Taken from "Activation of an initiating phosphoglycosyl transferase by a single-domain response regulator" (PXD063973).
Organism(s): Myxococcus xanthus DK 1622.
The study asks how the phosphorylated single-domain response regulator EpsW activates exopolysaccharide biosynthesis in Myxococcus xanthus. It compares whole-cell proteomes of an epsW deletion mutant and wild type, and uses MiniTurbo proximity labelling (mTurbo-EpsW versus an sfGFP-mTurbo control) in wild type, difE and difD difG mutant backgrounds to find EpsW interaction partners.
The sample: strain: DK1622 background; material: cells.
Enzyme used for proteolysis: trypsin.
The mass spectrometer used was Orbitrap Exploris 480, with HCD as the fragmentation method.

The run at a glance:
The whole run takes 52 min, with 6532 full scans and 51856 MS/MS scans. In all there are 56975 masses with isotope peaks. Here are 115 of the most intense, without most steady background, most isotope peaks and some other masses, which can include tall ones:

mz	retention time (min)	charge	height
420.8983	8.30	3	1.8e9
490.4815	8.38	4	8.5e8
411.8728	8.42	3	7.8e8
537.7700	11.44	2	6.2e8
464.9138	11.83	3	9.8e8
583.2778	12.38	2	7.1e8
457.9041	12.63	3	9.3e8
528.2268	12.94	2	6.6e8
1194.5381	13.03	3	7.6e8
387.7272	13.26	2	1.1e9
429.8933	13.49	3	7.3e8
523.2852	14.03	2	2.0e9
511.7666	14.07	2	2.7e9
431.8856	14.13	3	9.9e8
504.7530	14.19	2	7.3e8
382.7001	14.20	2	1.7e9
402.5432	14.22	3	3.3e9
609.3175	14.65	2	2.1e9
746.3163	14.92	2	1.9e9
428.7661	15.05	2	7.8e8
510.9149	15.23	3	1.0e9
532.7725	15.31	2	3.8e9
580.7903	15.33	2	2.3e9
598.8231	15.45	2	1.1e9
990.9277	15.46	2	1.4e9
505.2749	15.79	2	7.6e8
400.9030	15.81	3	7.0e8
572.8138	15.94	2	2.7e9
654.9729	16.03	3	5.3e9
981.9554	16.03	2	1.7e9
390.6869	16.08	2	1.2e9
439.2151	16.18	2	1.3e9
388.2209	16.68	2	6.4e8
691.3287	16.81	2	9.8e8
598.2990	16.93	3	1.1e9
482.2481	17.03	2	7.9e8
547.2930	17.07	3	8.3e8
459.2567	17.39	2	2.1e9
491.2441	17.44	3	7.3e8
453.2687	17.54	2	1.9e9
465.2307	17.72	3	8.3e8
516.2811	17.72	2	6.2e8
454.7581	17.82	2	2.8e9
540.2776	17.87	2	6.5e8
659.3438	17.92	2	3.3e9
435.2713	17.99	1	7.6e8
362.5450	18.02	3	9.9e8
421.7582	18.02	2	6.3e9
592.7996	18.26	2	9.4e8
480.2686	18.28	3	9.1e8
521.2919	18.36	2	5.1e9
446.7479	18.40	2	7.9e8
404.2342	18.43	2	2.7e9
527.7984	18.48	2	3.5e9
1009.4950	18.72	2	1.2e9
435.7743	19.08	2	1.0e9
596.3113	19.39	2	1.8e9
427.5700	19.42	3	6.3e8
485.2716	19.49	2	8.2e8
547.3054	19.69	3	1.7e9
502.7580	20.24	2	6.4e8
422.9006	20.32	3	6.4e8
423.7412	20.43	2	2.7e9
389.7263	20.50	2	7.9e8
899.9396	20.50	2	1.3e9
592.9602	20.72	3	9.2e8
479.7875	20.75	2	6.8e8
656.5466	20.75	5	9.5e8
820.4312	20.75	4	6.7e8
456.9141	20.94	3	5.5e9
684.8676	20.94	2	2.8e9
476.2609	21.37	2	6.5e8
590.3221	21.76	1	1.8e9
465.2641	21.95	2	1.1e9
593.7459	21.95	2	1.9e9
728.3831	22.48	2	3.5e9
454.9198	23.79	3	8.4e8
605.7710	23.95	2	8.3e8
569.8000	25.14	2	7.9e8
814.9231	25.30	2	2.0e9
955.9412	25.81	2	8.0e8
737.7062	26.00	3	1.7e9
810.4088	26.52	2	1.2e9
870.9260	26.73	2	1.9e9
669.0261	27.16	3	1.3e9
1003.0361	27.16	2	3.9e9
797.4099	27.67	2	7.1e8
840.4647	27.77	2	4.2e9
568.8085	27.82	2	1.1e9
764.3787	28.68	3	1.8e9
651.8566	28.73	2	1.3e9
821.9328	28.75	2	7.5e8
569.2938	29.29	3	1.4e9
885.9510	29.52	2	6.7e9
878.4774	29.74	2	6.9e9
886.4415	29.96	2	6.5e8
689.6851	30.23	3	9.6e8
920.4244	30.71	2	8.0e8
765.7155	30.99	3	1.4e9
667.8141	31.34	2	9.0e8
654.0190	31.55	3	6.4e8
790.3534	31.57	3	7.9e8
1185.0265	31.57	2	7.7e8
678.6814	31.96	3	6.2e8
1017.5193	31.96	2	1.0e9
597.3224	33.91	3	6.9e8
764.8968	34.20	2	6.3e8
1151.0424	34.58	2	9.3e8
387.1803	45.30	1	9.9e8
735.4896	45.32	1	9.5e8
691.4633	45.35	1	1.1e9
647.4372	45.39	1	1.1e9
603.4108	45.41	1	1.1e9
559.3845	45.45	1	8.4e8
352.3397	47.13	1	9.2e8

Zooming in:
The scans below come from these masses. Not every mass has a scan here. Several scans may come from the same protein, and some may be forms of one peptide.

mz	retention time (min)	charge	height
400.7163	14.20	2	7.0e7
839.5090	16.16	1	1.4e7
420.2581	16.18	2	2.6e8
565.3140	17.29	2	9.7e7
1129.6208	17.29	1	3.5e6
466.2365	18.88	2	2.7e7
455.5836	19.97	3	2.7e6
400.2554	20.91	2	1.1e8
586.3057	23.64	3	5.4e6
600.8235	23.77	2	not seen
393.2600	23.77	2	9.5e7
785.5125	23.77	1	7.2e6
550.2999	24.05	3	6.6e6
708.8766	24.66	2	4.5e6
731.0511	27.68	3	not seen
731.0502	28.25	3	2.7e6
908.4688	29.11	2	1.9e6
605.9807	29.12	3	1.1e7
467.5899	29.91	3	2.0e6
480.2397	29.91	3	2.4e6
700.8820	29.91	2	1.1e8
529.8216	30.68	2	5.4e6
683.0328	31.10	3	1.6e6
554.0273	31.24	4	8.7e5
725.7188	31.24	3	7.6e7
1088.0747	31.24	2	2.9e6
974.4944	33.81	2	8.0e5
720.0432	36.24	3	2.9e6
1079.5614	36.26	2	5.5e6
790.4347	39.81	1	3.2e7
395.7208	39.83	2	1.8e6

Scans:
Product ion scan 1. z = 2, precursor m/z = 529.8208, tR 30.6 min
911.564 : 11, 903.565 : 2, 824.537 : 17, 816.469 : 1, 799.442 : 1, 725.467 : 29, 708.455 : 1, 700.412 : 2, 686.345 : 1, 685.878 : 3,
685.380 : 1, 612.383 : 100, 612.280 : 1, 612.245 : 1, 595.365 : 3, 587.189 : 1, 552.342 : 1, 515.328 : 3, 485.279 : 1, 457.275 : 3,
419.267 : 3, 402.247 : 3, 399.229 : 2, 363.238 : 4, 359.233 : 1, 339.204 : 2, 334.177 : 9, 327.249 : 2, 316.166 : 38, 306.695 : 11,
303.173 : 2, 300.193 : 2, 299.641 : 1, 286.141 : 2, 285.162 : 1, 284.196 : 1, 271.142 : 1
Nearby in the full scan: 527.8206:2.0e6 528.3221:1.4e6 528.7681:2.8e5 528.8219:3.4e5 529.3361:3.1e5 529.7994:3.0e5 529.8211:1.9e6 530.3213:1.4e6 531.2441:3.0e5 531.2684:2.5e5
Ion assignments: 402.247 y3, 515.328 y4, 612.383 y5, 306.695 y5 2+, 725.467 y6, 363.238 y6 2+, 824.537 y7, 911.564 y8, 334.177 b3, 316.166 b3-H2O, 300.193 internal-SVL, 339.204 internal-PLQ
Proposed peptide: FSVLPLQVR
Estimated confidence: 99%
Source protein: General secretion pathway protein E, N-terminal domain protein (MXAN_4667, Q1D3E0)

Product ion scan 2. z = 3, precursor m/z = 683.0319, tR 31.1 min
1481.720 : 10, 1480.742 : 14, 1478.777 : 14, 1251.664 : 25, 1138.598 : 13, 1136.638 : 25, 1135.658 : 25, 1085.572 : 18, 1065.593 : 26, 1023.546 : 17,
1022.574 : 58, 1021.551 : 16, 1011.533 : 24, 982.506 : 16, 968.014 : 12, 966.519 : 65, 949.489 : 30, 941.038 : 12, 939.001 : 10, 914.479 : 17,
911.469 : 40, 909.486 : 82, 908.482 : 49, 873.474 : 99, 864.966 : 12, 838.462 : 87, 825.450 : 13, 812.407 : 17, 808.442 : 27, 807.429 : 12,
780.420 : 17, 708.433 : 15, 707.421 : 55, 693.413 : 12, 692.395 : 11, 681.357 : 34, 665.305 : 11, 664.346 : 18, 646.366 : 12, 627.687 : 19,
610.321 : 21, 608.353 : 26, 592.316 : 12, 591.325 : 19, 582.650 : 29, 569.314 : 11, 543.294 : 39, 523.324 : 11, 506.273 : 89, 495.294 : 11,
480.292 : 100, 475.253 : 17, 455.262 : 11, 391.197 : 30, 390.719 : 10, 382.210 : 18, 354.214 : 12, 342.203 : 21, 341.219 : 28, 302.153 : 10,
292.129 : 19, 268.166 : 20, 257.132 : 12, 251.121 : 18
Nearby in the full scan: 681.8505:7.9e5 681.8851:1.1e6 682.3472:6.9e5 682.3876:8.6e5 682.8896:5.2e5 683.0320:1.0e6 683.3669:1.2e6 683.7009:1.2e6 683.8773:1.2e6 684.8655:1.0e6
Ion assignments: 480.292 y4, 608.353 y5, 707.421 y6, 354.214 y6 2+, 838.462 y7, 966.519 y8, 1065.593 y9, 1136.638 y10, 1251.664 y11, 1478.777 y13, 873.474 y16 2+, 582.650 y16 3+, 939.001 y17 2+, 302.153 b3, 569.314 b6, 911.469 b9, 982.506 b10, 591.325 y5-NH3, 949.489 y8-NH3, 475.253 y8-NH3 2+, 780.420 y14-H2O 2+, 864.966 y16-NH3 2+, 268.166 internal-PAV, 382.210 internal-PAVN, 495.294 internal-PAVNL, 610.321 internal-PAVNLD
Proposed peptide: LGMPAVNLDAVQMVQPHVK
Estimated confidence: 99%
Source protein: General secretion pathway protein E, N-terminal domain protein (MXAN_4667, Q1D3E0)

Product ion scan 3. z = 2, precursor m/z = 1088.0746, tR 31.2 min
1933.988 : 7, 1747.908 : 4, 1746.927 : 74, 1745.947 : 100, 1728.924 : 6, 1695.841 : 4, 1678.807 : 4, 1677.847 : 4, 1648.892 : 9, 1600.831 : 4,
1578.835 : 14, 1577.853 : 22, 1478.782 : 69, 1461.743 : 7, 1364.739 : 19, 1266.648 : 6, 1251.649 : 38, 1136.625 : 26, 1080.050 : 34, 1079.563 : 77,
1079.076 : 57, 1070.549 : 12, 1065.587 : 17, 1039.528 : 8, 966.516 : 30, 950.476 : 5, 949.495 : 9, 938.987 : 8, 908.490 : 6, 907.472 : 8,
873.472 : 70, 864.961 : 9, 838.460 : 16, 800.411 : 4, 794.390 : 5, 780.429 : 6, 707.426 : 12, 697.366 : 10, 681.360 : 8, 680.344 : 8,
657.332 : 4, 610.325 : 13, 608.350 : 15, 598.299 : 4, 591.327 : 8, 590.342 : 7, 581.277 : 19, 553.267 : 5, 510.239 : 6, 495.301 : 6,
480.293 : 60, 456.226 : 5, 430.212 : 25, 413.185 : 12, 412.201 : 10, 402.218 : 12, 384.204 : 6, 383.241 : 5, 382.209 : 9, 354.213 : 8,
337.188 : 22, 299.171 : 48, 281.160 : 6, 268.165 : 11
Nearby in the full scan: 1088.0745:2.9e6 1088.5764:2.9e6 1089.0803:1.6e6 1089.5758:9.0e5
Against scan 2, the neutral mass is about 128.06 Da heavier. Recurring here: that scan's y7, y8, y9, y10, y11, y13, y16 2+ and y17 2+. Shifted by that mass: that scan's b3 to 430.212 (b4 here), b6 to 697.366 (b7 here), b9 to 1039.528 (b10 here).
Ion assignments: 383.241 y3, 480.293 y4, 608.350 y5, 707.426 y6, 838.460 y7, 966.516 y8, 1065.587 y9, 1136.625 y10, 1251.649 y11, 1364.739 y12, 1478.782 y13, 1577.853 y14, 1648.892 y15, 1745.947 y16, 873.472 y16 2+, 938.987 y17 2+, 1933.988 y18, 299.171 b3, 430.212 b4, 598.299 b6, 697.366 b7, 1039.528 b10, 1695.841 b16, 591.327 y5-NH3, 949.495 y8-NH3, 1461.743 y13-NH3, 780.429 y14-H2O 2+, 1728.924 y16-NH3, 864.961 y16-NH3 2+, 281.160 b3-H2O, 412.201 b4-H2O, 413.185 b4-NH3, 510.239 b5-NH3, 581.277 b6-NH3, 680.344 b7-NH3, 794.390 b8-NH3, 907.472 b9-NH3, 1677.847 b16-H2O, 1678.807 b16-NH3, 402.218 a4, 1079.076 prec-H2O 2+, 1079.563 prec-NH3 2+, 268.165 internal-PAV, 382.209 internal-PAVN, 456.226 internal-MVQP
Proposed peptide: QLGMPAVNLDAVQMVQPHVK
Estimated confidence: 99%
Source protein: General secretion pathway protein E, N-terminal domain protein (MXAN_4667, Q1D3E0)

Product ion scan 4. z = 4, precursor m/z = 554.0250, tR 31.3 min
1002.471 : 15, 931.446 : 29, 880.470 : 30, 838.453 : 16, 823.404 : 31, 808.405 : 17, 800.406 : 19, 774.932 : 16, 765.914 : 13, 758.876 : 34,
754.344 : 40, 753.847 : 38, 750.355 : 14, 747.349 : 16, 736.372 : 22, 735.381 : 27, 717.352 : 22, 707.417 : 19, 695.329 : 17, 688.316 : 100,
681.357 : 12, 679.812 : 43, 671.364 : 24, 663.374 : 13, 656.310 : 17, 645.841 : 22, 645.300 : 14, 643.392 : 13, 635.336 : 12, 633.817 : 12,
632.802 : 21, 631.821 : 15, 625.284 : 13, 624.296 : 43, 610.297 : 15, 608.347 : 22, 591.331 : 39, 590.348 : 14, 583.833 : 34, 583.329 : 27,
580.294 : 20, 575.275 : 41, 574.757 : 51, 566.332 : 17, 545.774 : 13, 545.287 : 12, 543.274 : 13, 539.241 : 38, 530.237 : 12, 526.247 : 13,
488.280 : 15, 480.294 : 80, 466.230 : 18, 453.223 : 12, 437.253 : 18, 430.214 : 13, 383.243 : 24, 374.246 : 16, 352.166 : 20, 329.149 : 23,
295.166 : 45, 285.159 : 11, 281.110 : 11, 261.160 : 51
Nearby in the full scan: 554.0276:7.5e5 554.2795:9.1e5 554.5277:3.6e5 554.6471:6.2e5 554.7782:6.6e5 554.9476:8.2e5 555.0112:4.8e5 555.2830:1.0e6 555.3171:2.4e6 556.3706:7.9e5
Ion assignments: 383.243 y3, 480.294 y4, 608.347 y5, 707.417 y6, 838.453 y7, 645.300 y11 2+, 758.876 y13 2+, 808.405 y14 2+, 430.214 b4, 591.331 y5-NH3, 750.355 y13-NH3 2+, 580.294 b6-H2O, 285.159 internal-AVN
Proposed peptide: QLGMPAVNLDAVQMVQPHVK with a calcium ion in place of two protons (+37.947 Da) (unlocalised)
Estimated confidence: 40%
Alternatives: something unlisted - 60%
Source protein: General secretion pathway protein E, N-terminal domain protein (MXAN_4667, Q1D3E0), if the peptide is right

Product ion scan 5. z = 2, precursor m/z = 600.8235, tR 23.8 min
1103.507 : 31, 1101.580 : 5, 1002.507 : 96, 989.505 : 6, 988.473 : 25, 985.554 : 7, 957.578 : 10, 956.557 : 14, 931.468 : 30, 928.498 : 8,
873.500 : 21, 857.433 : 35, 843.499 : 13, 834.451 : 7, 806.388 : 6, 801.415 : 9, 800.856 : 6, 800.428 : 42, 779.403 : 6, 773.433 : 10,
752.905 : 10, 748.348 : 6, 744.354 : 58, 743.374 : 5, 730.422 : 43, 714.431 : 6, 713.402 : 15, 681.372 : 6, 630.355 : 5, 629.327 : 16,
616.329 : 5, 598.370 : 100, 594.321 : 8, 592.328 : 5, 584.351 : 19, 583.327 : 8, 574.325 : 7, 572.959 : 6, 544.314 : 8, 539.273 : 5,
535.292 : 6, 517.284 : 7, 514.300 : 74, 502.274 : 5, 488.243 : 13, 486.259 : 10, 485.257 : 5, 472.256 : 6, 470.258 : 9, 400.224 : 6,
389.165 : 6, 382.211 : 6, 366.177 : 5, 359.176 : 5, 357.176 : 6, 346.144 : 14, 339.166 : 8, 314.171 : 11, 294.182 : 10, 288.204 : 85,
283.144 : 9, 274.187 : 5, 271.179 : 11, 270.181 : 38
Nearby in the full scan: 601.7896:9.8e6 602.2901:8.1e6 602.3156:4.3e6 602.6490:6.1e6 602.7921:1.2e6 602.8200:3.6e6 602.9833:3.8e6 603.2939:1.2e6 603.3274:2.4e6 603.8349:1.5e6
Ion assignments: 274.187 y2, 598.370 y5, 713.402 y6, 800.428 y7, 931.468 y8, 1002.507 y9, 1101.580 y10, 270.181 b3
Proposed peptide: VVAMSDPLNVR
Estimated confidence: 99%
Source protein: General secretion pathway protein E, N-terminal domain protein (MXAN_4667, Q1D3E0)

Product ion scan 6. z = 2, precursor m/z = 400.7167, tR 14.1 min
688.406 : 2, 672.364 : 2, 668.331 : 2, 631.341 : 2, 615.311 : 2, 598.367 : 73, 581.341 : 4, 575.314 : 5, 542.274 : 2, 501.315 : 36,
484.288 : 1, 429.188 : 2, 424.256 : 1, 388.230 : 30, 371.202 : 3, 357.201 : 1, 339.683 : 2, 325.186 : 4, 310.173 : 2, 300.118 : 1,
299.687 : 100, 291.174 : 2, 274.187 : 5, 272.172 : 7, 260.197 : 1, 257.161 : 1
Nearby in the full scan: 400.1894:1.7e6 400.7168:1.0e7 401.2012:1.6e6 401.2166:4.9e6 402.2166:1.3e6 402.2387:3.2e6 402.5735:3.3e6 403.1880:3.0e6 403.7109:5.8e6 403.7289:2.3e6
Ion assignments: 274.187 y2, 388.230 y3, 501.315 y4, 598.367 y5, 299.687 y5 2+, 357.201 y6 2+, 300.118 b3, 257.161 y2-NH3, 371.202 y3-NH3, 484.288 y4-NH3, 581.341 y5-NH3, 291.174 y5-NH3 2+, 325.186 internal-PLN, 424.256 internal-PLNV
Proposed peptide: SDPLNVR
Estimated confidence: 99%
Source protein: General secretion pathway protein E, N-terminal domain protein (MXAN_4667, Q1D3E0)

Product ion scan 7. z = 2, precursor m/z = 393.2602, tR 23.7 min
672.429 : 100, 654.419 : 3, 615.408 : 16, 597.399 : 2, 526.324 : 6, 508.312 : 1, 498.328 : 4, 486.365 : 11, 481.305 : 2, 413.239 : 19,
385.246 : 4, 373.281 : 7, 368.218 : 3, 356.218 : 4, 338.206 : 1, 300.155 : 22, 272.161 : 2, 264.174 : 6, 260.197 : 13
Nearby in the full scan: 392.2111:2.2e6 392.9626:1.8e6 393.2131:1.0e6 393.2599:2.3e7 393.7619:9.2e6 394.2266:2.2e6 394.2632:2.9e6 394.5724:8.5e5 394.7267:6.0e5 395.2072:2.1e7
Ion assignments: 260.197 y2, 373.281 y3, 486.365 y4, 615.408 y5, 672.429 y6, 300.155 b3, 413.239 b4, 526.324 b5, 597.399 y5-H2O, 654.419 y6-H2O, 508.312 b5-H2O, 272.161 a3, 385.246 a4, 498.328 a5, 338.206 internal-ELL-H2O, 356.218 internal-ELL
Proposed peptide: LGELLIK
Estimated confidence: 98%
Source protein: General secretion pathway protein E, N-terminal domain protein (MXAN_4667, Q1D3E0)

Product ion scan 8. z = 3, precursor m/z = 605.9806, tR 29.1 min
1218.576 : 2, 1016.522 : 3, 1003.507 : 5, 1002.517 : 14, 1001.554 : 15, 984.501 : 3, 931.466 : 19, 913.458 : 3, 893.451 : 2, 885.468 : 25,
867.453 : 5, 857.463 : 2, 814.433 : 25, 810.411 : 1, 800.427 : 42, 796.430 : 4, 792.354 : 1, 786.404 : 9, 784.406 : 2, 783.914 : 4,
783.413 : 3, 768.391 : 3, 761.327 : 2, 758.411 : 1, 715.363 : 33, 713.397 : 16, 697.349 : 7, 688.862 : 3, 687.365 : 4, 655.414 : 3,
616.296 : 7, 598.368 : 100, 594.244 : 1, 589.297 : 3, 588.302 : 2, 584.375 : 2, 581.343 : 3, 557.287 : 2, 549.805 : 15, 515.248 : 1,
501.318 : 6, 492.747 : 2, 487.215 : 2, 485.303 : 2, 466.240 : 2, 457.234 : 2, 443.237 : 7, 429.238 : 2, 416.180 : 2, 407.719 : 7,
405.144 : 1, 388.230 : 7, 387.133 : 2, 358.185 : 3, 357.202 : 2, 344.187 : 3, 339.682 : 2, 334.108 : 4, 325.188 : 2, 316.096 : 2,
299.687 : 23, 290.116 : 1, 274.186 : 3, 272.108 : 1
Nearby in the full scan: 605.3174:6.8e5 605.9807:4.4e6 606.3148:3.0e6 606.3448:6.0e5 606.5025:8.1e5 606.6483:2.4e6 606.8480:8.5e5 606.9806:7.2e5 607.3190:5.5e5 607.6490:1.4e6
Against scan 5, this peptide measures about 615.29 Da heavier. Shared peaks include scan 5's y2, y5, y6, y7, y8 and y9. Moved by the same mass: scan 5's b3 to 885.468 (b9 here).
Ion assignments: 274.186 y2, 388.230 y3, 501.318 y4, 598.368 y5, 299.687 y5 2+, 713.397 y6, 357.202 y6 2+, 800.427 y7, 931.466 y8, 466.240 y8 2+, 1002.517 y9, 416.180 b4, 616.296 b6, 715.363 b7, 358.185 b7 2+, 814.433 b8, 407.719 b8 2+, 885.468 b9, 443.237 b9 2+, 1016.522 b10, 1218.576 b12, 581.343 y5-NH3, 913.458 y8-H2O, 457.234 y8-H2O 2+, 984.501 y9-H2O, 492.747 y9-H2O 2+, 697.349 b7-H2O, 796.430 b8-H2O, 867.453 b9-H2O, 588.302 a6, 687.365 a7, 272.108 internal-AMS-H2O, 290.116 internal-AMS, 316.096 internal-MSD-H2O, 325.188 internal-PLN, 334.108 internal-MSD, 405.144 internal-AMSD
Proposed peptide: DDGKSLVVAMSDPLNVR
Estimated confidence: 99%
Source protein: General secretion pathway protein E, N-terminal domain protein (MXAN_4667, Q1D3E0)

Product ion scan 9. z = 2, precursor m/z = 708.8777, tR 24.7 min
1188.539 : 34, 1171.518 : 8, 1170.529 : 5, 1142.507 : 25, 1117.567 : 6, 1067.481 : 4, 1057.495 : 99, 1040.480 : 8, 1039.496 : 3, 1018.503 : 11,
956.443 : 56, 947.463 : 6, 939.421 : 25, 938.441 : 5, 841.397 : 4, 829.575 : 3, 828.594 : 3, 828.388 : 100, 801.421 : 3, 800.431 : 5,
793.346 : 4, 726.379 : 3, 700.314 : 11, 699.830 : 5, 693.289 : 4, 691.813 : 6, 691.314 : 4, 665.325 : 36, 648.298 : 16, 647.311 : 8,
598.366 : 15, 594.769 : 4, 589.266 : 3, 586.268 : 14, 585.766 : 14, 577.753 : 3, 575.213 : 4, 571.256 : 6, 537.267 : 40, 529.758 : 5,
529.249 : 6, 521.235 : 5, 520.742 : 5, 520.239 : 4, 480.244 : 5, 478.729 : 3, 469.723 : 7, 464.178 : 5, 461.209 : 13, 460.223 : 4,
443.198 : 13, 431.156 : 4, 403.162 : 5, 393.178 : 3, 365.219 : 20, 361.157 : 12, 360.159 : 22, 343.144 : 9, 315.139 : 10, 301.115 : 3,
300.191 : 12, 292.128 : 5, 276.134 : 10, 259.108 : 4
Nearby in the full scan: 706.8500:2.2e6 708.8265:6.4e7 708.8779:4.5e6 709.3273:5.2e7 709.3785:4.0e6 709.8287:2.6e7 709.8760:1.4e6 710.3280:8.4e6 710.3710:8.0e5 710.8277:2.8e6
Ion assignments: 598.366 y5, 800.431 y7, 947.463 y8, 1018.503 y9, 1117.567 y10, 300.191 b3
Proposed peptide: SLVVAM[Oxidation]SDPLNVR
Estimated confidence: 90%
Source protein: General secretion pathway protein E, N-terminal domain protein (MXAN_4667, Q1D3E0)
Probably co-isolated: DLMTQYQGDFAK/2 at m/z 708.83, with 360.159 b3, 365.219 y3, 461.209 b4, 480.244 y4, 537.267 y5, 589.266 b5, 665.325 y6, 828.388 y7, 956.443 y8, 1057.495 y9, 1188.539 y10

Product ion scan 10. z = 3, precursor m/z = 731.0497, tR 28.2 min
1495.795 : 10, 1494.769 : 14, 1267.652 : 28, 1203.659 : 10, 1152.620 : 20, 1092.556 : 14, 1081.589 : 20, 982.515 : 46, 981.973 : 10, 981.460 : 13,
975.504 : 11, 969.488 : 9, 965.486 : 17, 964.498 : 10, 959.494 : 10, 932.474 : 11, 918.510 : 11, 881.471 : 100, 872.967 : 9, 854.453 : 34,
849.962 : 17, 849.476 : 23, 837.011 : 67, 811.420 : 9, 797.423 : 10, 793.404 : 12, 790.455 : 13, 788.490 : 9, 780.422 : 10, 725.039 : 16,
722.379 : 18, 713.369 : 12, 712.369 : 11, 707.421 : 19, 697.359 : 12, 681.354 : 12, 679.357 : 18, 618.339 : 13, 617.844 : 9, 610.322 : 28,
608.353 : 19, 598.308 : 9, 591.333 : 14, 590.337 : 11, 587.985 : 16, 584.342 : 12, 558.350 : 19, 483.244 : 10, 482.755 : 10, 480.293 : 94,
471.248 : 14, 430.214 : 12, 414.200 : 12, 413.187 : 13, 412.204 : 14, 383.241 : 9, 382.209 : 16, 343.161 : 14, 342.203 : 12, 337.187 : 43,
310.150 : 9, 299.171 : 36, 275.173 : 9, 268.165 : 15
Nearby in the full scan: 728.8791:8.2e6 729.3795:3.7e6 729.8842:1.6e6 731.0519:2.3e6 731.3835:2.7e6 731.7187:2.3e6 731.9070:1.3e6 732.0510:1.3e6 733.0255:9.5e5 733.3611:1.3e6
Relative to scan 3, this peptide measures about 15.99 Da heavier. The peaks in common include that scan's b3, b4, b6, y3, y4, y5 and y6. Moved by the same mass: that scan's y7 to 854.453, y8 to 982.515, y9 to 1081.589, y10 to 1152.620, y11 to 1267.652.
Ion assignments: 383.241 y3, 480.293 y4, 608.353 y5, 707.421 y6, 854.453 y7, 982.515 y8, 1081.589 y9, 1152.620 y10, 1267.652 y11, 1494.769 y13, 797.423 y14 2+, 881.471 y16 2+, 975.504 y18 2+, 299.171 b3, 430.214 b4, 598.308 b6, 811.420 b8, 591.333 y5-NH3, 790.455 y7-CH4SO, 965.486 y8-NH3, 483.244 y8-NH3 2+, 1203.659 y11-CH4SO, 849.476 y16-CH4SO 2+, 872.967 y16-NH3 2+, 412.204 b4-H2O, 413.187 b4-NH3, 679.357 b7-H2O, 793.404 b8-H2O, 1092.556 b11-H2O, 725.039 prec-H2O 3+, 268.165 internal-PAV, 343.161 internal-NLD, 382.209 internal-PAVN, 414.200 internal-NLDA, 610.322 internal-PAVNLD
Proposed peptide: QLGMPAVNLDAVQM[Oxidation]VQPHVK
Estimated confidence: 99%
Source protein: General secretion pathway protein E, N-terminal domain protein (MXAN_4667, Q1D3E0)

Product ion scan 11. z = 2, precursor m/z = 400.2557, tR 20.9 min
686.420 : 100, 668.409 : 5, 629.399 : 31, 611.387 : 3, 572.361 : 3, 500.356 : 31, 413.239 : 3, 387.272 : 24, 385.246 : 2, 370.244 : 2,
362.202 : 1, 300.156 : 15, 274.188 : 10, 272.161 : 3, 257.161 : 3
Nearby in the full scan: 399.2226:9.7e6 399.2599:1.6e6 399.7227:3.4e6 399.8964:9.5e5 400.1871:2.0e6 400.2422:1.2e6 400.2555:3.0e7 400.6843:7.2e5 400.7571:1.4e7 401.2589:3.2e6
Ion assignments: 274.188 y2, 387.272 y3, 500.356 y4, 629.399 y5, 686.420 y6, 300.156 b3, 413.239 b4, 257.161 y2-NH3, 370.244 y3-NH3, 611.387 y5-H2O, 668.409 y6-H2O, 272.161 a3, 385.246 a4
Proposed peptide: LGELLVR
Estimated confidence: 50%
Alternatives: LGEILVR - 50%
Mass alone cannot separate the I and L versions.
Source protein: General secretion pathway protein E, N-terminal domain protein (MXAN_4667, Q1D3E0)

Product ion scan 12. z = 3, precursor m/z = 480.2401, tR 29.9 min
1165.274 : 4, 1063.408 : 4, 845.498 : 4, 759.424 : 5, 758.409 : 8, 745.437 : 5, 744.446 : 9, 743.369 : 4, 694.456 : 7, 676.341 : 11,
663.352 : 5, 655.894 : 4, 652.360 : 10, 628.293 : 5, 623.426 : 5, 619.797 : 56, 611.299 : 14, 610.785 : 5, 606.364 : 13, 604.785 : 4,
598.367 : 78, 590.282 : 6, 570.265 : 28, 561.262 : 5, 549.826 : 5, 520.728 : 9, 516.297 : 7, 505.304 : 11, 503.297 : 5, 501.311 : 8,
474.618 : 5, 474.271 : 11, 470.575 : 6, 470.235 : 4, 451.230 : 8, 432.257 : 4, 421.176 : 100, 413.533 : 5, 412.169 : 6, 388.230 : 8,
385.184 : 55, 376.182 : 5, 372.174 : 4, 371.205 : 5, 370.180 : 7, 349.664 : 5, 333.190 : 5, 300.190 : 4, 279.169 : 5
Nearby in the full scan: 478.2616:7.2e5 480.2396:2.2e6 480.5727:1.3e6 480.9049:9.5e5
Compared with scan 8, this peptide measures about 377.22 Da lighter. The peaks in common include that scan's y3, y4 and y5.
Ion assignments: 388.230 y3, 501.311 y4, 598.367 y5, 520.728 y9 2+, 570.265 y10 2+, 619.797 y11 2+, 413.533 y11 3+, 676.341 y12 2+, 451.230 y12 3+, 300.190 b3, 371.205 y3-NH3, 561.262 y10-H2O 2+, 610.785 y11-H2O 2+
Proposed peptide: SLVVAMSDPLNVR with a calcium ion in place of two protons (+37.947 Da) (unlocalised)
Estimated confidence: 90%
Source protein: General secretion pathway protein E, N-terminal domain protein (MXAN_4667, Q1D3E0)

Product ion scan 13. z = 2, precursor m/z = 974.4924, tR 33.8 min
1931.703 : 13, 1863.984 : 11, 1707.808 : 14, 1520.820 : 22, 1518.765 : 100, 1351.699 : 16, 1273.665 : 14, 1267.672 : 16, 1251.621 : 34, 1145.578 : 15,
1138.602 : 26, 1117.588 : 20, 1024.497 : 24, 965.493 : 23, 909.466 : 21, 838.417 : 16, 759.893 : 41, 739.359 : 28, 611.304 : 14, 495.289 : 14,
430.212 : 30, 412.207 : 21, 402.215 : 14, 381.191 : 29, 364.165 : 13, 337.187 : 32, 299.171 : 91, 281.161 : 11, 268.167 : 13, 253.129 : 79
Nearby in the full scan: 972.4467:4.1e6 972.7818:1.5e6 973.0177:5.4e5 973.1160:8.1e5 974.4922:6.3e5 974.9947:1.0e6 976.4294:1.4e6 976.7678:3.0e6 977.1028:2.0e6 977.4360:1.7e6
Against scan 3, the neutral mass is about 227.16 Da lighter. Shared peaks include that scan's b3 and b4. Shifted by that mass: scan 3's y4 to 253.129 (y2 here), y5 to 381.191 (y3 here), y7 to 611.304 (y5 here), y8 to 739.359 (y6 here), y9 to 838.417 (y7 here).
Ion assignments: 253.129 y2, 381.191 y3, 611.304 y5, 739.359 y6, 838.417 y7, 909.466 y8, 1024.497 y9, 1251.621 y11, 1518.765 y14, 759.893 y14 2+, 299.171 b3, 430.212 b4, 364.165 y3-NH3, 281.161 b3-H2O, 412.207 b4-H2O, 402.215 a4, 965.493 prec-H2O 2+, 268.167 internal-PAV
Proposed peptide: QLGMPAVNLDAVQMVQPH
Estimated confidence: 99%
Source protein: General secretion pathway protein E, N-terminal domain protein (MXAN_4667, Q1D3E0)

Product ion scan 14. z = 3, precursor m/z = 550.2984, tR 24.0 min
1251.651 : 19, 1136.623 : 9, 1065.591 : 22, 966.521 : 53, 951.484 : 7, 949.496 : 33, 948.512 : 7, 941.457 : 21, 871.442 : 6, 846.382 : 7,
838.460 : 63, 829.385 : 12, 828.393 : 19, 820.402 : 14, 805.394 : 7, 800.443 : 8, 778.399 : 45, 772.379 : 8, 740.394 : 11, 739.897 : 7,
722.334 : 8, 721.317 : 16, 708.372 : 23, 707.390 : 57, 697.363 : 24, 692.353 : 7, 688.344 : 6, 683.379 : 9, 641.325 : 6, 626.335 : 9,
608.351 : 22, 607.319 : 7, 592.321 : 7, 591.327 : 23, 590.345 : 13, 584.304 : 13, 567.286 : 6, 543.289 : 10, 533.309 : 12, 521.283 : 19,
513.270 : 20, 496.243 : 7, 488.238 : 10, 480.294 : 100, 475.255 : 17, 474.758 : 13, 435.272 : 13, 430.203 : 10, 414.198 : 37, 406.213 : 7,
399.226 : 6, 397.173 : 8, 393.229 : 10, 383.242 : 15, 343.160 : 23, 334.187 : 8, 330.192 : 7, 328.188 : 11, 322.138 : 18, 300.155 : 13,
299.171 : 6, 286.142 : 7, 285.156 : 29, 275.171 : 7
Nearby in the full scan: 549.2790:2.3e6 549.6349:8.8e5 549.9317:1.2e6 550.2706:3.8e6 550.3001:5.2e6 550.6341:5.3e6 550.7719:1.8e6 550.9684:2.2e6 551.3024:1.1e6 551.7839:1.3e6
Against scan 2, the neutral mass is about 398.20 Da lighter. Recurring here: scan 2's y4, y5, y7, y8, y9, y10 and y11. Moved by the same mass, divided by the ion's charge: scan 2's b9 to 513.270 (b5 here), b10 to 584.304 (b6 here), y17 2+ to 739.897 (y13 2+ here).
Ion assignments: 383.242 y3, 480.294 y4, 608.351 y5, 838.460 y7, 966.521 y8, 1065.591 y9, 1136.623 y10, 1251.651 y11, 626.335 y11 2+, 739.897 y13 2+, 285.156 b3, 513.270 b5, 584.304 b6, 683.379 b7, 591.327 y5-NH3, 949.496 y8-NH3, 475.255 y8-NH3 2+, 496.243 b5-NH3, 567.286 b6-NH3, 286.142 internal-DAV, 299.171 internal-AVQ, 300.155 internal-LDA, 334.187 internal-PHV, 343.160 internal-NLD, 399.226 internal-LDAV, 414.198 internal-NLDA, 740.394 y13 2+ 13C
Proposed peptide: AVNLDAVQMVQPHVK
Estimated confidence: 99%
Source protein: General secretion pathway protein E, N-terminal domain protein (MXAN_4667, Q1D3E0)

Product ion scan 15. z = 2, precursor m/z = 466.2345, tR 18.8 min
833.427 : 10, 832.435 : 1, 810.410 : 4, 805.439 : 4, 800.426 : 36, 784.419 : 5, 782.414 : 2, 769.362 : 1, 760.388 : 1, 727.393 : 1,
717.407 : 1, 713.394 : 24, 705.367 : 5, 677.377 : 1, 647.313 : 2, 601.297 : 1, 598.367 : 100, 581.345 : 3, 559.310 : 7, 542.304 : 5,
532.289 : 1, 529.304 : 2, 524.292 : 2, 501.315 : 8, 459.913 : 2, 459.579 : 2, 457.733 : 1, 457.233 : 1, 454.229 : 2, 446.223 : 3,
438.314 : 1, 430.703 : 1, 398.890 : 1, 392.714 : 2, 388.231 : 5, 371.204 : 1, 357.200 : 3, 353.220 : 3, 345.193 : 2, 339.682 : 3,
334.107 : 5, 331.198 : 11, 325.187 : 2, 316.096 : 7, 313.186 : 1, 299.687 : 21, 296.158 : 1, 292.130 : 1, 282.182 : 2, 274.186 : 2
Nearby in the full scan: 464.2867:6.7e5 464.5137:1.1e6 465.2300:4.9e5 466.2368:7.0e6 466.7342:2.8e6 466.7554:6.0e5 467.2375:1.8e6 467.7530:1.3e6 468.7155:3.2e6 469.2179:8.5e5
Relative to scan 6, this peptide measures about 131.04 Da heavier. Shared peaks include that scan's y2, y3, y4, y5, y5 2+ and y6 2+.
Ion assignments: 274.186 y2, 388.231 y3, 501.315 y4, 598.367 y5, 299.687 y5 2+, 713.394 y6, 357.200 y6 2+, 800.426 y7, 334.107 b3, 371.204 y3-NH3, 581.345 y5-NH3, 782.414 y7-H2O, 316.096 b3-H2O, 457.233 prec-H2O 2+, 325.187 internal-PLN, 457.733 prec-H2O 2+ 13C
Proposed peptide: MSDPLNVR
Estimated confidence: 90%
Source protein: General secretion pathway protein E, N-terminal domain protein (MXAN_4667, Q1D3E0)

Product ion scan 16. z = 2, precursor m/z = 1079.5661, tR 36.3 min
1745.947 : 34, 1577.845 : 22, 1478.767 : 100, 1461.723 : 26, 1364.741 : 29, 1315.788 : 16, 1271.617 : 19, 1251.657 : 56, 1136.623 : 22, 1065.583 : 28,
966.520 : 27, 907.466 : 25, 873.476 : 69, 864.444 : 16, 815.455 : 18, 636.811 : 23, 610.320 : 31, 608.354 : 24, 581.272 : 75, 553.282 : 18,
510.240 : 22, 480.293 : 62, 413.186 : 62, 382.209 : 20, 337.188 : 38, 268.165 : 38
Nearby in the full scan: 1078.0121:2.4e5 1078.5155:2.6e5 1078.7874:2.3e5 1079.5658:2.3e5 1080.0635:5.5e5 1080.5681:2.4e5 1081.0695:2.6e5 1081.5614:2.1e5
Compared with scan 3, this peptide measures about 17.02 Da lighter. Recurring here: that scan's y9, y10, y11, y12, y13, y14, y16 and y16 2+. Moved by the same mass: that scan's b4 to 413.186, b6 to 581.272.
Ion assignments: 480.293 y4, 608.354 y5, 966.520 y8, 1065.583 y9, 1136.623 y10, 1251.657 y11, 1364.741 y12, 1478.767 y13, 1577.845 y14, 1745.947 y16, 873.476 y16 2+, 413.186 b4, 510.240 b5, 581.272 b6, 907.466 b9, 553.282 a6, 268.165 internal-PAV, 382.209 internal-PAVN, 610.320 internal-PAVNLD
Proposed peptide: [Gln->pyro-Glu]-QLGMPAVNLDAVQMVQPHVK
Estimated confidence: 99%
Source protein: General secretion pathway protein E, N-terminal domain protein (MXAN_4667, Q1D3E0)

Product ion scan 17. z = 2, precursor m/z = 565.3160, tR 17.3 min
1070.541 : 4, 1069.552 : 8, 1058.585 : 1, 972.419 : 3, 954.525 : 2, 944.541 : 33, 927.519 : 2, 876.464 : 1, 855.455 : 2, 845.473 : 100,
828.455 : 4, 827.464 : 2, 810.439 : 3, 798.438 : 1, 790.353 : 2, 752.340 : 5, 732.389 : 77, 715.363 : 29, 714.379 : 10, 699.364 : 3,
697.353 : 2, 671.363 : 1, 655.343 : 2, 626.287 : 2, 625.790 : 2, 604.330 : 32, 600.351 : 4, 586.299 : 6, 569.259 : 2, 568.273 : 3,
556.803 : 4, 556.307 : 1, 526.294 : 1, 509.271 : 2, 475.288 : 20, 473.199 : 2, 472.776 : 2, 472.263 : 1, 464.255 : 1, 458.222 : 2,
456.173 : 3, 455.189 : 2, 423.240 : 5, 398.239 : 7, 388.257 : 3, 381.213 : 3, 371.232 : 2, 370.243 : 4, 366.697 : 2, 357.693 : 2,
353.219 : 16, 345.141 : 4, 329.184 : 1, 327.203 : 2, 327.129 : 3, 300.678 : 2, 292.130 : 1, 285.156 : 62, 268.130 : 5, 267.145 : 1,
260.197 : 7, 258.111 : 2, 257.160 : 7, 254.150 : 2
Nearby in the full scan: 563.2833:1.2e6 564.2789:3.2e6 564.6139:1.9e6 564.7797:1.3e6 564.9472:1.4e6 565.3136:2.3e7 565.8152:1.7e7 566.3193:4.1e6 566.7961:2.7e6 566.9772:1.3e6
Ion assignments: 260.197 y2, 388.257 y3, 475.288 y4, 604.330 y5, 732.389 y6, 366.697 y6 2+, 845.473 y7, 423.240 y7 2+, 944.541 y8, 472.776 y8 2+, 1058.585 y9, 285.156 b3, 398.239 b4, 526.294 b5, 655.343 b6, 370.243 y3-H2O, 371.232 y3-NH3, 714.379 y6-H2O, 715.363 y6-NH3, 357.693 y6-H2O 2+, 827.464 y7-H2O, 927.519 y8-NH3, 267.145 b3-H2O, 268.130 b3-NH3, 381.213 b4-NH3, 509.271 b5-NH3, 257.160 a3, 556.307 prec-H2O 2+, 556.803 prec-NH3 2+, 327.129 internal-QES-H2O, 327.203 internal-NVL, 329.184 internal-SQL, 345.141 internal-QES, 458.222 internal-LQES, 473.199 internal-QESQ
Proposed peptide: ANVLQESQLK
Estimated confidence: 99%
Source protein: General secretion pathway protein E, N-terminal domain protein (MXAN_4667, Q1D3E0)

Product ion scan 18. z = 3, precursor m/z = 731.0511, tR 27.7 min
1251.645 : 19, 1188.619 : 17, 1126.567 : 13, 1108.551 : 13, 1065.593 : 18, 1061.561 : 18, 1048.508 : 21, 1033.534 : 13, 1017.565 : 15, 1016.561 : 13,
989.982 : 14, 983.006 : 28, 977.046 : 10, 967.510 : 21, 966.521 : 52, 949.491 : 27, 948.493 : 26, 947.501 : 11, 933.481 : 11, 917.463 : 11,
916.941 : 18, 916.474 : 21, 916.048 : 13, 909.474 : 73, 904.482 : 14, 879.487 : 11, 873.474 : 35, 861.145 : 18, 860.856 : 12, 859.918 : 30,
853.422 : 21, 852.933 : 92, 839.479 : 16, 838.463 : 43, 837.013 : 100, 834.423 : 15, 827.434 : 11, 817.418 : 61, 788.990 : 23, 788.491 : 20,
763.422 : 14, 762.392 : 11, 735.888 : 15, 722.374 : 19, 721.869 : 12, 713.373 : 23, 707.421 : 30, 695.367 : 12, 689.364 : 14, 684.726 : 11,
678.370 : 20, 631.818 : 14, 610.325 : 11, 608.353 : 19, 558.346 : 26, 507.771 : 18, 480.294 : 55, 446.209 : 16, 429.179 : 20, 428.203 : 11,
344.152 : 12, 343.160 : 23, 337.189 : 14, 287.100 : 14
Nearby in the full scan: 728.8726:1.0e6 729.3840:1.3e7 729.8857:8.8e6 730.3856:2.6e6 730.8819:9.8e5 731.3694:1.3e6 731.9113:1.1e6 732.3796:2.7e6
The same precursor as scan 10. A modification may sit on another residue here, which would move the fragments between the two sites. Recurring here: scan 10's y4, y5 and y6.
Ion assignments: 480.294 y4, 608.353 y5, 707.421 y6, 838.463 y7, 966.521 y8, 1065.593 y9, 1251.645 y11, 873.474 y16 2+, 446.209 b4, 713.373 b7, 1126.567 b11, 949.491 y8-NH3, 428.203 b4-H2O, 429.179 b4-NH3, 1108.551 b11-H2O, 343.160 internal-NLD, 610.325 internal-PAVNLD
Proposed peptide: QLGM[Oxidation]PAVNLDAVQMVQPHVK
Estimated confidence: 90%
Source protein: General secretion pathway protein E, N-terminal domain protein (MXAN_4667, Q1D3E0)

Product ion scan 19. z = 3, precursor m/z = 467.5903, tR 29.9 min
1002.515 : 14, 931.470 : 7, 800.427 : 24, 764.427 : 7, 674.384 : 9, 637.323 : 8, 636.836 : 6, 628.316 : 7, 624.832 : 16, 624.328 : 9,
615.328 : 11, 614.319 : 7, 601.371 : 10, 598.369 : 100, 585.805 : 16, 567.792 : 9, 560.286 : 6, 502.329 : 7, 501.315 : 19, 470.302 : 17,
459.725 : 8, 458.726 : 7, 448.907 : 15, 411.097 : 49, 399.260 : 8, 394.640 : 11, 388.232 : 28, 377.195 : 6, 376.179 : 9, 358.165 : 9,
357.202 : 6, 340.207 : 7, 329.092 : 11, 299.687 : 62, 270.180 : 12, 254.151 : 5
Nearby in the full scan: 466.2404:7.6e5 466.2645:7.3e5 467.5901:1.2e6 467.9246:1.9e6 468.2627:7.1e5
Compared with scan 9, the neutral mass is about 15.99 Da lighter. Shared peaks include that scan's y5 and y7. Shifted by that mass: that scan's y8 to 931.470, y9 to 1002.515.
Ion assignments: 388.232 y3, 501.315 y4, 598.369 y5, 299.687 y5 2+, 357.202 y6 2+, 800.427 y7, 931.470 y8, 1002.515 y9, 399.260 b4, 470.302 b5, 270.180 internal-VVA
Proposed peptide: SLVVAMSDPLNVR
Estimated confidence: 99%
Source protein: General secretion pathway protein E, N-terminal domain protein (MXAN_4667, Q1D3E0)

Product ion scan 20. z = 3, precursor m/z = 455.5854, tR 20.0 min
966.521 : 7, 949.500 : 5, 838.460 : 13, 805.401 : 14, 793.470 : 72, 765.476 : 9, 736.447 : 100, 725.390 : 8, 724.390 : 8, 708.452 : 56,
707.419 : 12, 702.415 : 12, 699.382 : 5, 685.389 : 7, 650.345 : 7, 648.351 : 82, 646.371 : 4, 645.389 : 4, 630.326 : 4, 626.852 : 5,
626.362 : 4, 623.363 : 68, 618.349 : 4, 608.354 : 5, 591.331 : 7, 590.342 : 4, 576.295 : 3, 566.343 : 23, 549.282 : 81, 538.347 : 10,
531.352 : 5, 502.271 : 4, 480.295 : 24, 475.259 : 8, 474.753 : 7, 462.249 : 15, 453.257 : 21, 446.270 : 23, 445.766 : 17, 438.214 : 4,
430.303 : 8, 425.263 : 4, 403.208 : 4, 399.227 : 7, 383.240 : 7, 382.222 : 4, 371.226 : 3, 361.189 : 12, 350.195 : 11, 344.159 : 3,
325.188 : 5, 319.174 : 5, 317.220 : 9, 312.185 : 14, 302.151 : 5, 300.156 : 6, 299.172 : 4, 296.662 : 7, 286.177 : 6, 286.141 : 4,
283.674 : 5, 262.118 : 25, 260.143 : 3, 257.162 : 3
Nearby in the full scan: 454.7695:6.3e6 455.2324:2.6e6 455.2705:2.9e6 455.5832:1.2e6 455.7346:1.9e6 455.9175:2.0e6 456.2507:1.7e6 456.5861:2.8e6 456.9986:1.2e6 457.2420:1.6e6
Relative to scan 14, this peptide measures about 284.14 Da lighter. Recurring here: that scan's y3, y4, y5, y7 and y8.
Ion assignments: 383.240 y3, 480.295 y4, 608.354 y5, 707.419 y6, 838.460 y7, 966.521 y8, 300.156 b3, 399.227 b4, 591.331 y5-NH3, 949.500 y8-NH3, 475.259 y8-NH3 2+
Proposed peptide: LDAVQMVQPHVK
Estimated confidence: 90%
Source protein: General secretion pathway protein E, N-terminal domain protein (MXAN_4667, Q1D3E0)

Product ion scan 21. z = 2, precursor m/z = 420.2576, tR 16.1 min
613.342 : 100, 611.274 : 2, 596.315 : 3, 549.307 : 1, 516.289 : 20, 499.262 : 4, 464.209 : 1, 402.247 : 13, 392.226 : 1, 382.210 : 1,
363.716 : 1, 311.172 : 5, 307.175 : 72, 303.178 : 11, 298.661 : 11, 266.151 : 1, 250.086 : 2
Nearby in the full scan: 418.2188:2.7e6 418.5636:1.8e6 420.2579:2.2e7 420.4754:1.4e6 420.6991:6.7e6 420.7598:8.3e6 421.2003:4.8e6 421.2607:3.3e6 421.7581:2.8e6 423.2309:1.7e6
Ion assignments: 303.178 y3, 402.247 y4, 516.289 y5, 613.342 y6, 307.175 y6 2+, 363.716 y7 2+, 499.262 y5-NH3, 596.315 y6-NH3, 298.661 y6-NH3 2+, 311.172 internal-PNV, 382.210 internal-PNVA
Proposed peptide: IIPNVAGR
Estimated confidence: 99%
Source protein: General secretion pathway protein E, N-terminal domain protein (MXAN_4667, Q1D3E0)

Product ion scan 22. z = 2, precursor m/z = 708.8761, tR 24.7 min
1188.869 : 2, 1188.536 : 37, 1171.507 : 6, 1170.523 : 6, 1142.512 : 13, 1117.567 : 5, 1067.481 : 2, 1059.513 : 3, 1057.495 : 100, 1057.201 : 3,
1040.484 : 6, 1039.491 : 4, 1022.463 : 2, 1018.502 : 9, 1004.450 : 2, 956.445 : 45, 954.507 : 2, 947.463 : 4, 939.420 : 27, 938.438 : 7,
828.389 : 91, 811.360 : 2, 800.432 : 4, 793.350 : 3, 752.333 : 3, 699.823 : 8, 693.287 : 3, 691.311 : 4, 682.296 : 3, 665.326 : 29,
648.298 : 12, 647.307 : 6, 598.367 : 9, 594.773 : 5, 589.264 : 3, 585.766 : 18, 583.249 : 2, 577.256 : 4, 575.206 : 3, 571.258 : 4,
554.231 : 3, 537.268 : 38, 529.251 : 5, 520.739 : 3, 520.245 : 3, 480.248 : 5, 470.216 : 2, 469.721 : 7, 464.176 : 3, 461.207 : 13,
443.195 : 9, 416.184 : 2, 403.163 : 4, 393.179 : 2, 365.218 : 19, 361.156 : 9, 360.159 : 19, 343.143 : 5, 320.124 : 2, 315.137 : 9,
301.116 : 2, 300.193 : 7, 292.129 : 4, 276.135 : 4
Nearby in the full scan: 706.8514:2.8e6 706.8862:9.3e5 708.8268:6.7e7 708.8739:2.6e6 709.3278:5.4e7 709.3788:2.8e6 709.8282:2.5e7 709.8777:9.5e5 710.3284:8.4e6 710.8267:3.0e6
The same precursor as scan 9 and at about the same time. Recurring here: scan 9's b3, y5, y7, y8, y9 and y10.
Ion assignments: 598.367 y5, 800.432 y7, 947.463 y8, 1018.502 y9, 1117.567 y10, 300.193 b3, 954.507 y9-CH4SO
Proposed peptide: SLVVAM[Oxidation]SDPLNVR
Estimated confidence: 90%
Source protein: General secretion pathway protein E, N-terminal domain protein (MXAN_4667, Q1D3E0)
Probably co-isolated: DLMTQYQGDFAK/2 at m/z 708.83, with 360.159 b3, 365.218 y3, 461.207 b4, 480.248 y4, 537.268 y5, 589.264 b5, 665.326 y6, 752.333 b6, 828.389 y7, 956.445 y8, 1057.495 y9, 1188.536 y10

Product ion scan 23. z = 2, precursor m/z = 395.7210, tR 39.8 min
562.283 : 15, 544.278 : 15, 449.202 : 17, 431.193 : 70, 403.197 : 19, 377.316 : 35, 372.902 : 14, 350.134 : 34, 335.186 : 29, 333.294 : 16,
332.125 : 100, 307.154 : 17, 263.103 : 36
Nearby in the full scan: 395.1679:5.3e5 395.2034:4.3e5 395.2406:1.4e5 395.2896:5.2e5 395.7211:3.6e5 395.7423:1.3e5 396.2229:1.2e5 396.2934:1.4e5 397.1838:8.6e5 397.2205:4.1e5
Ion assignments: 263.103 b2, 350.134 b3, 449.202 b4, 562.283 b5, 332.125 b3-H2O, 431.193 b4-H2O, 544.278 b5-H2O
Proposed peptide: DFSVLPL
Estimated confidence: 95%
Source protein: General secretion pathway protein E, N-terminal domain protein (MXAN_4667, Q1D3E0)

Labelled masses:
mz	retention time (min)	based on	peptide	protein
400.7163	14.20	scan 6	SDPLNVR	General secretion pathway protein E, N-terminal domain protein (Q1D3E0)
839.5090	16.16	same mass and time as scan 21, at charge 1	IIPNVAGR	General secretion pathway protein E, N-terminal domain protein (Q1D3E0)
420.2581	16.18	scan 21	IIPNVAGR	General secretion pathway protein E, N-terminal domain protein (Q1D3E0)
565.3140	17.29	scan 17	ANVLQESQLK	General secretion pathway protein E, N-terminal domain protein (Q1D3E0)
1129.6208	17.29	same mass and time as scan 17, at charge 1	ANVLQESQLK	General secretion pathway protein E, N-terminal domain protein (Q1D3E0)
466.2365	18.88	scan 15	MSDPLNVR	General secretion pathway protein E, N-terminal domain protein (Q1D3E0)
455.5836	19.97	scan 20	LDAVQMVQPHVK	General secretion pathway protein E, N-terminal domain protein (Q1D3E0)
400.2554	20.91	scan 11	LGELLVR (I or L uncertain)	General secretion pathway protein E, N-terminal domain protein (Q1D3E0)
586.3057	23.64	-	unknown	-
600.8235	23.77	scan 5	VVAMSDPLNVR	General secretion pathway protein E, N-terminal domain protein (Q1D3E0)
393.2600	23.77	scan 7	LGELLIK	General secretion pathway protein E, N-terminal domain protein (Q1D3E0)
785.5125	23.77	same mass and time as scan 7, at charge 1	LGELLIK	General secretion pathway protein E, N-terminal domain protein (Q1D3E0)
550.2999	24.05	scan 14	AVNLDAVQMVQPHVK	General secretion pathway protein E, N-terminal domain protein (Q1D3E0)
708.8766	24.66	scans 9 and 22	SLVVAM[Oxidation]SDPLNVR	General secretion pathway protein E, N-terminal domain protein (Q1D3E0)
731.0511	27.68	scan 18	QLGM[Oxidation]PAVNLDAVQMVQPHVK	General secretion pathway protein E, N-terminal domain protein (Q1D3E0)
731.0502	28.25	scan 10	QLGMPAVNLDAVQM[Oxidation]VQPHVK	General secretion pathway protein E, N-terminal domain protein (Q1D3E0)
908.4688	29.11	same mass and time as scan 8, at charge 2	DDGKSLVVAMSDPLNVR	General secretion pathway protein E, N-terminal domain protein (Q1D3E0)
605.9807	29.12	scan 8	DDGKSLVVAMSDPLNVR	General secretion pathway protein E, N-terminal domain protein (Q1D3E0)
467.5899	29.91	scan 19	SLVVAMSDPLNVR	General secretion pathway protein E, N-terminal domain protein (Q1D3E0)
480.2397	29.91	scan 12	SLVVAMSDPLNVR and a calcium ion in place of two protons (+37.947 Da), position not fixed by the fragments	General secretion pathway protein E, N-terminal domain protein (Q1D3E0)
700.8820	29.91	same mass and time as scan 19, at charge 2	SLVVAMSDPLNVR	General secretion pathway protein E, N-terminal domain protein (Q1D3E0)
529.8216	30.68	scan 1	FSVLPLQVR	General secretion pathway protein E, N-terminal domain protein (Q1D3E0)
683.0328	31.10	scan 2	LGMPAVNLDAVQMVQPHVK	General secretion pathway protein E, N-terminal domain protein (Q1D3E0)
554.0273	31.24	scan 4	QLGMPAVNLDAVQMVQPHVK + a calcium ion in place of two protons (+37.947 Da) (site open) (only a guess)	General secretion pathway protein E, N-terminal domain protein (Q1D3E0), if the peptide is right
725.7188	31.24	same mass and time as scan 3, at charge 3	QLGMPAVNLDAVQMVQPHVK	General secretion pathway protein E, N-terminal domain protein (Q1D3E0)
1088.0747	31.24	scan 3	QLGMPAVNLDAVQMVQPHVK	General secretion pathway protein E, N-terminal domain protein (Q1D3E0)
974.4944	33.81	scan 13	QLGMPAVNLDAVQMVQPH	General secretion pathway protein E, N-terminal domain protein (Q1D3E0)
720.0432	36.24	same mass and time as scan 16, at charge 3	[Gln->pyro-Glu]-QLGMPAVNLDAVQMVQPHVK	General secretion pathway protein E, N-terminal domain protein (Q1D3E0)
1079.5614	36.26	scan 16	[Gln->pyro-Glu]-QLGMPAVNLDAVQMVQPHVK	General secretion pathway protein E, N-terminal domain protein (Q1D3E0)
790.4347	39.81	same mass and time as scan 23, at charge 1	DFSVLPL	General secretion pathway protein E, N-terminal domain protein (Q1D3E0)
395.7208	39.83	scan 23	DFSVLPL	General secretion pathway protein E, N-terminal domain protein (Q1D3E0)

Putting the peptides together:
- Scans 1, 2, 3, 5, 6, 7, 8, 9, 10, 11, 12, 13, 14, 15, 16, 17, 18, 19, 20, 21, 22 and 23: 16 peptides of General secretion pathway protein E, N-terminal domain protein (MXAN_4667, Q1D3E0). These scans cover residues 6-22, 35-41, 57-76, 86-112 and 125-132 of its 251 residues. Scan 4 may belong here too.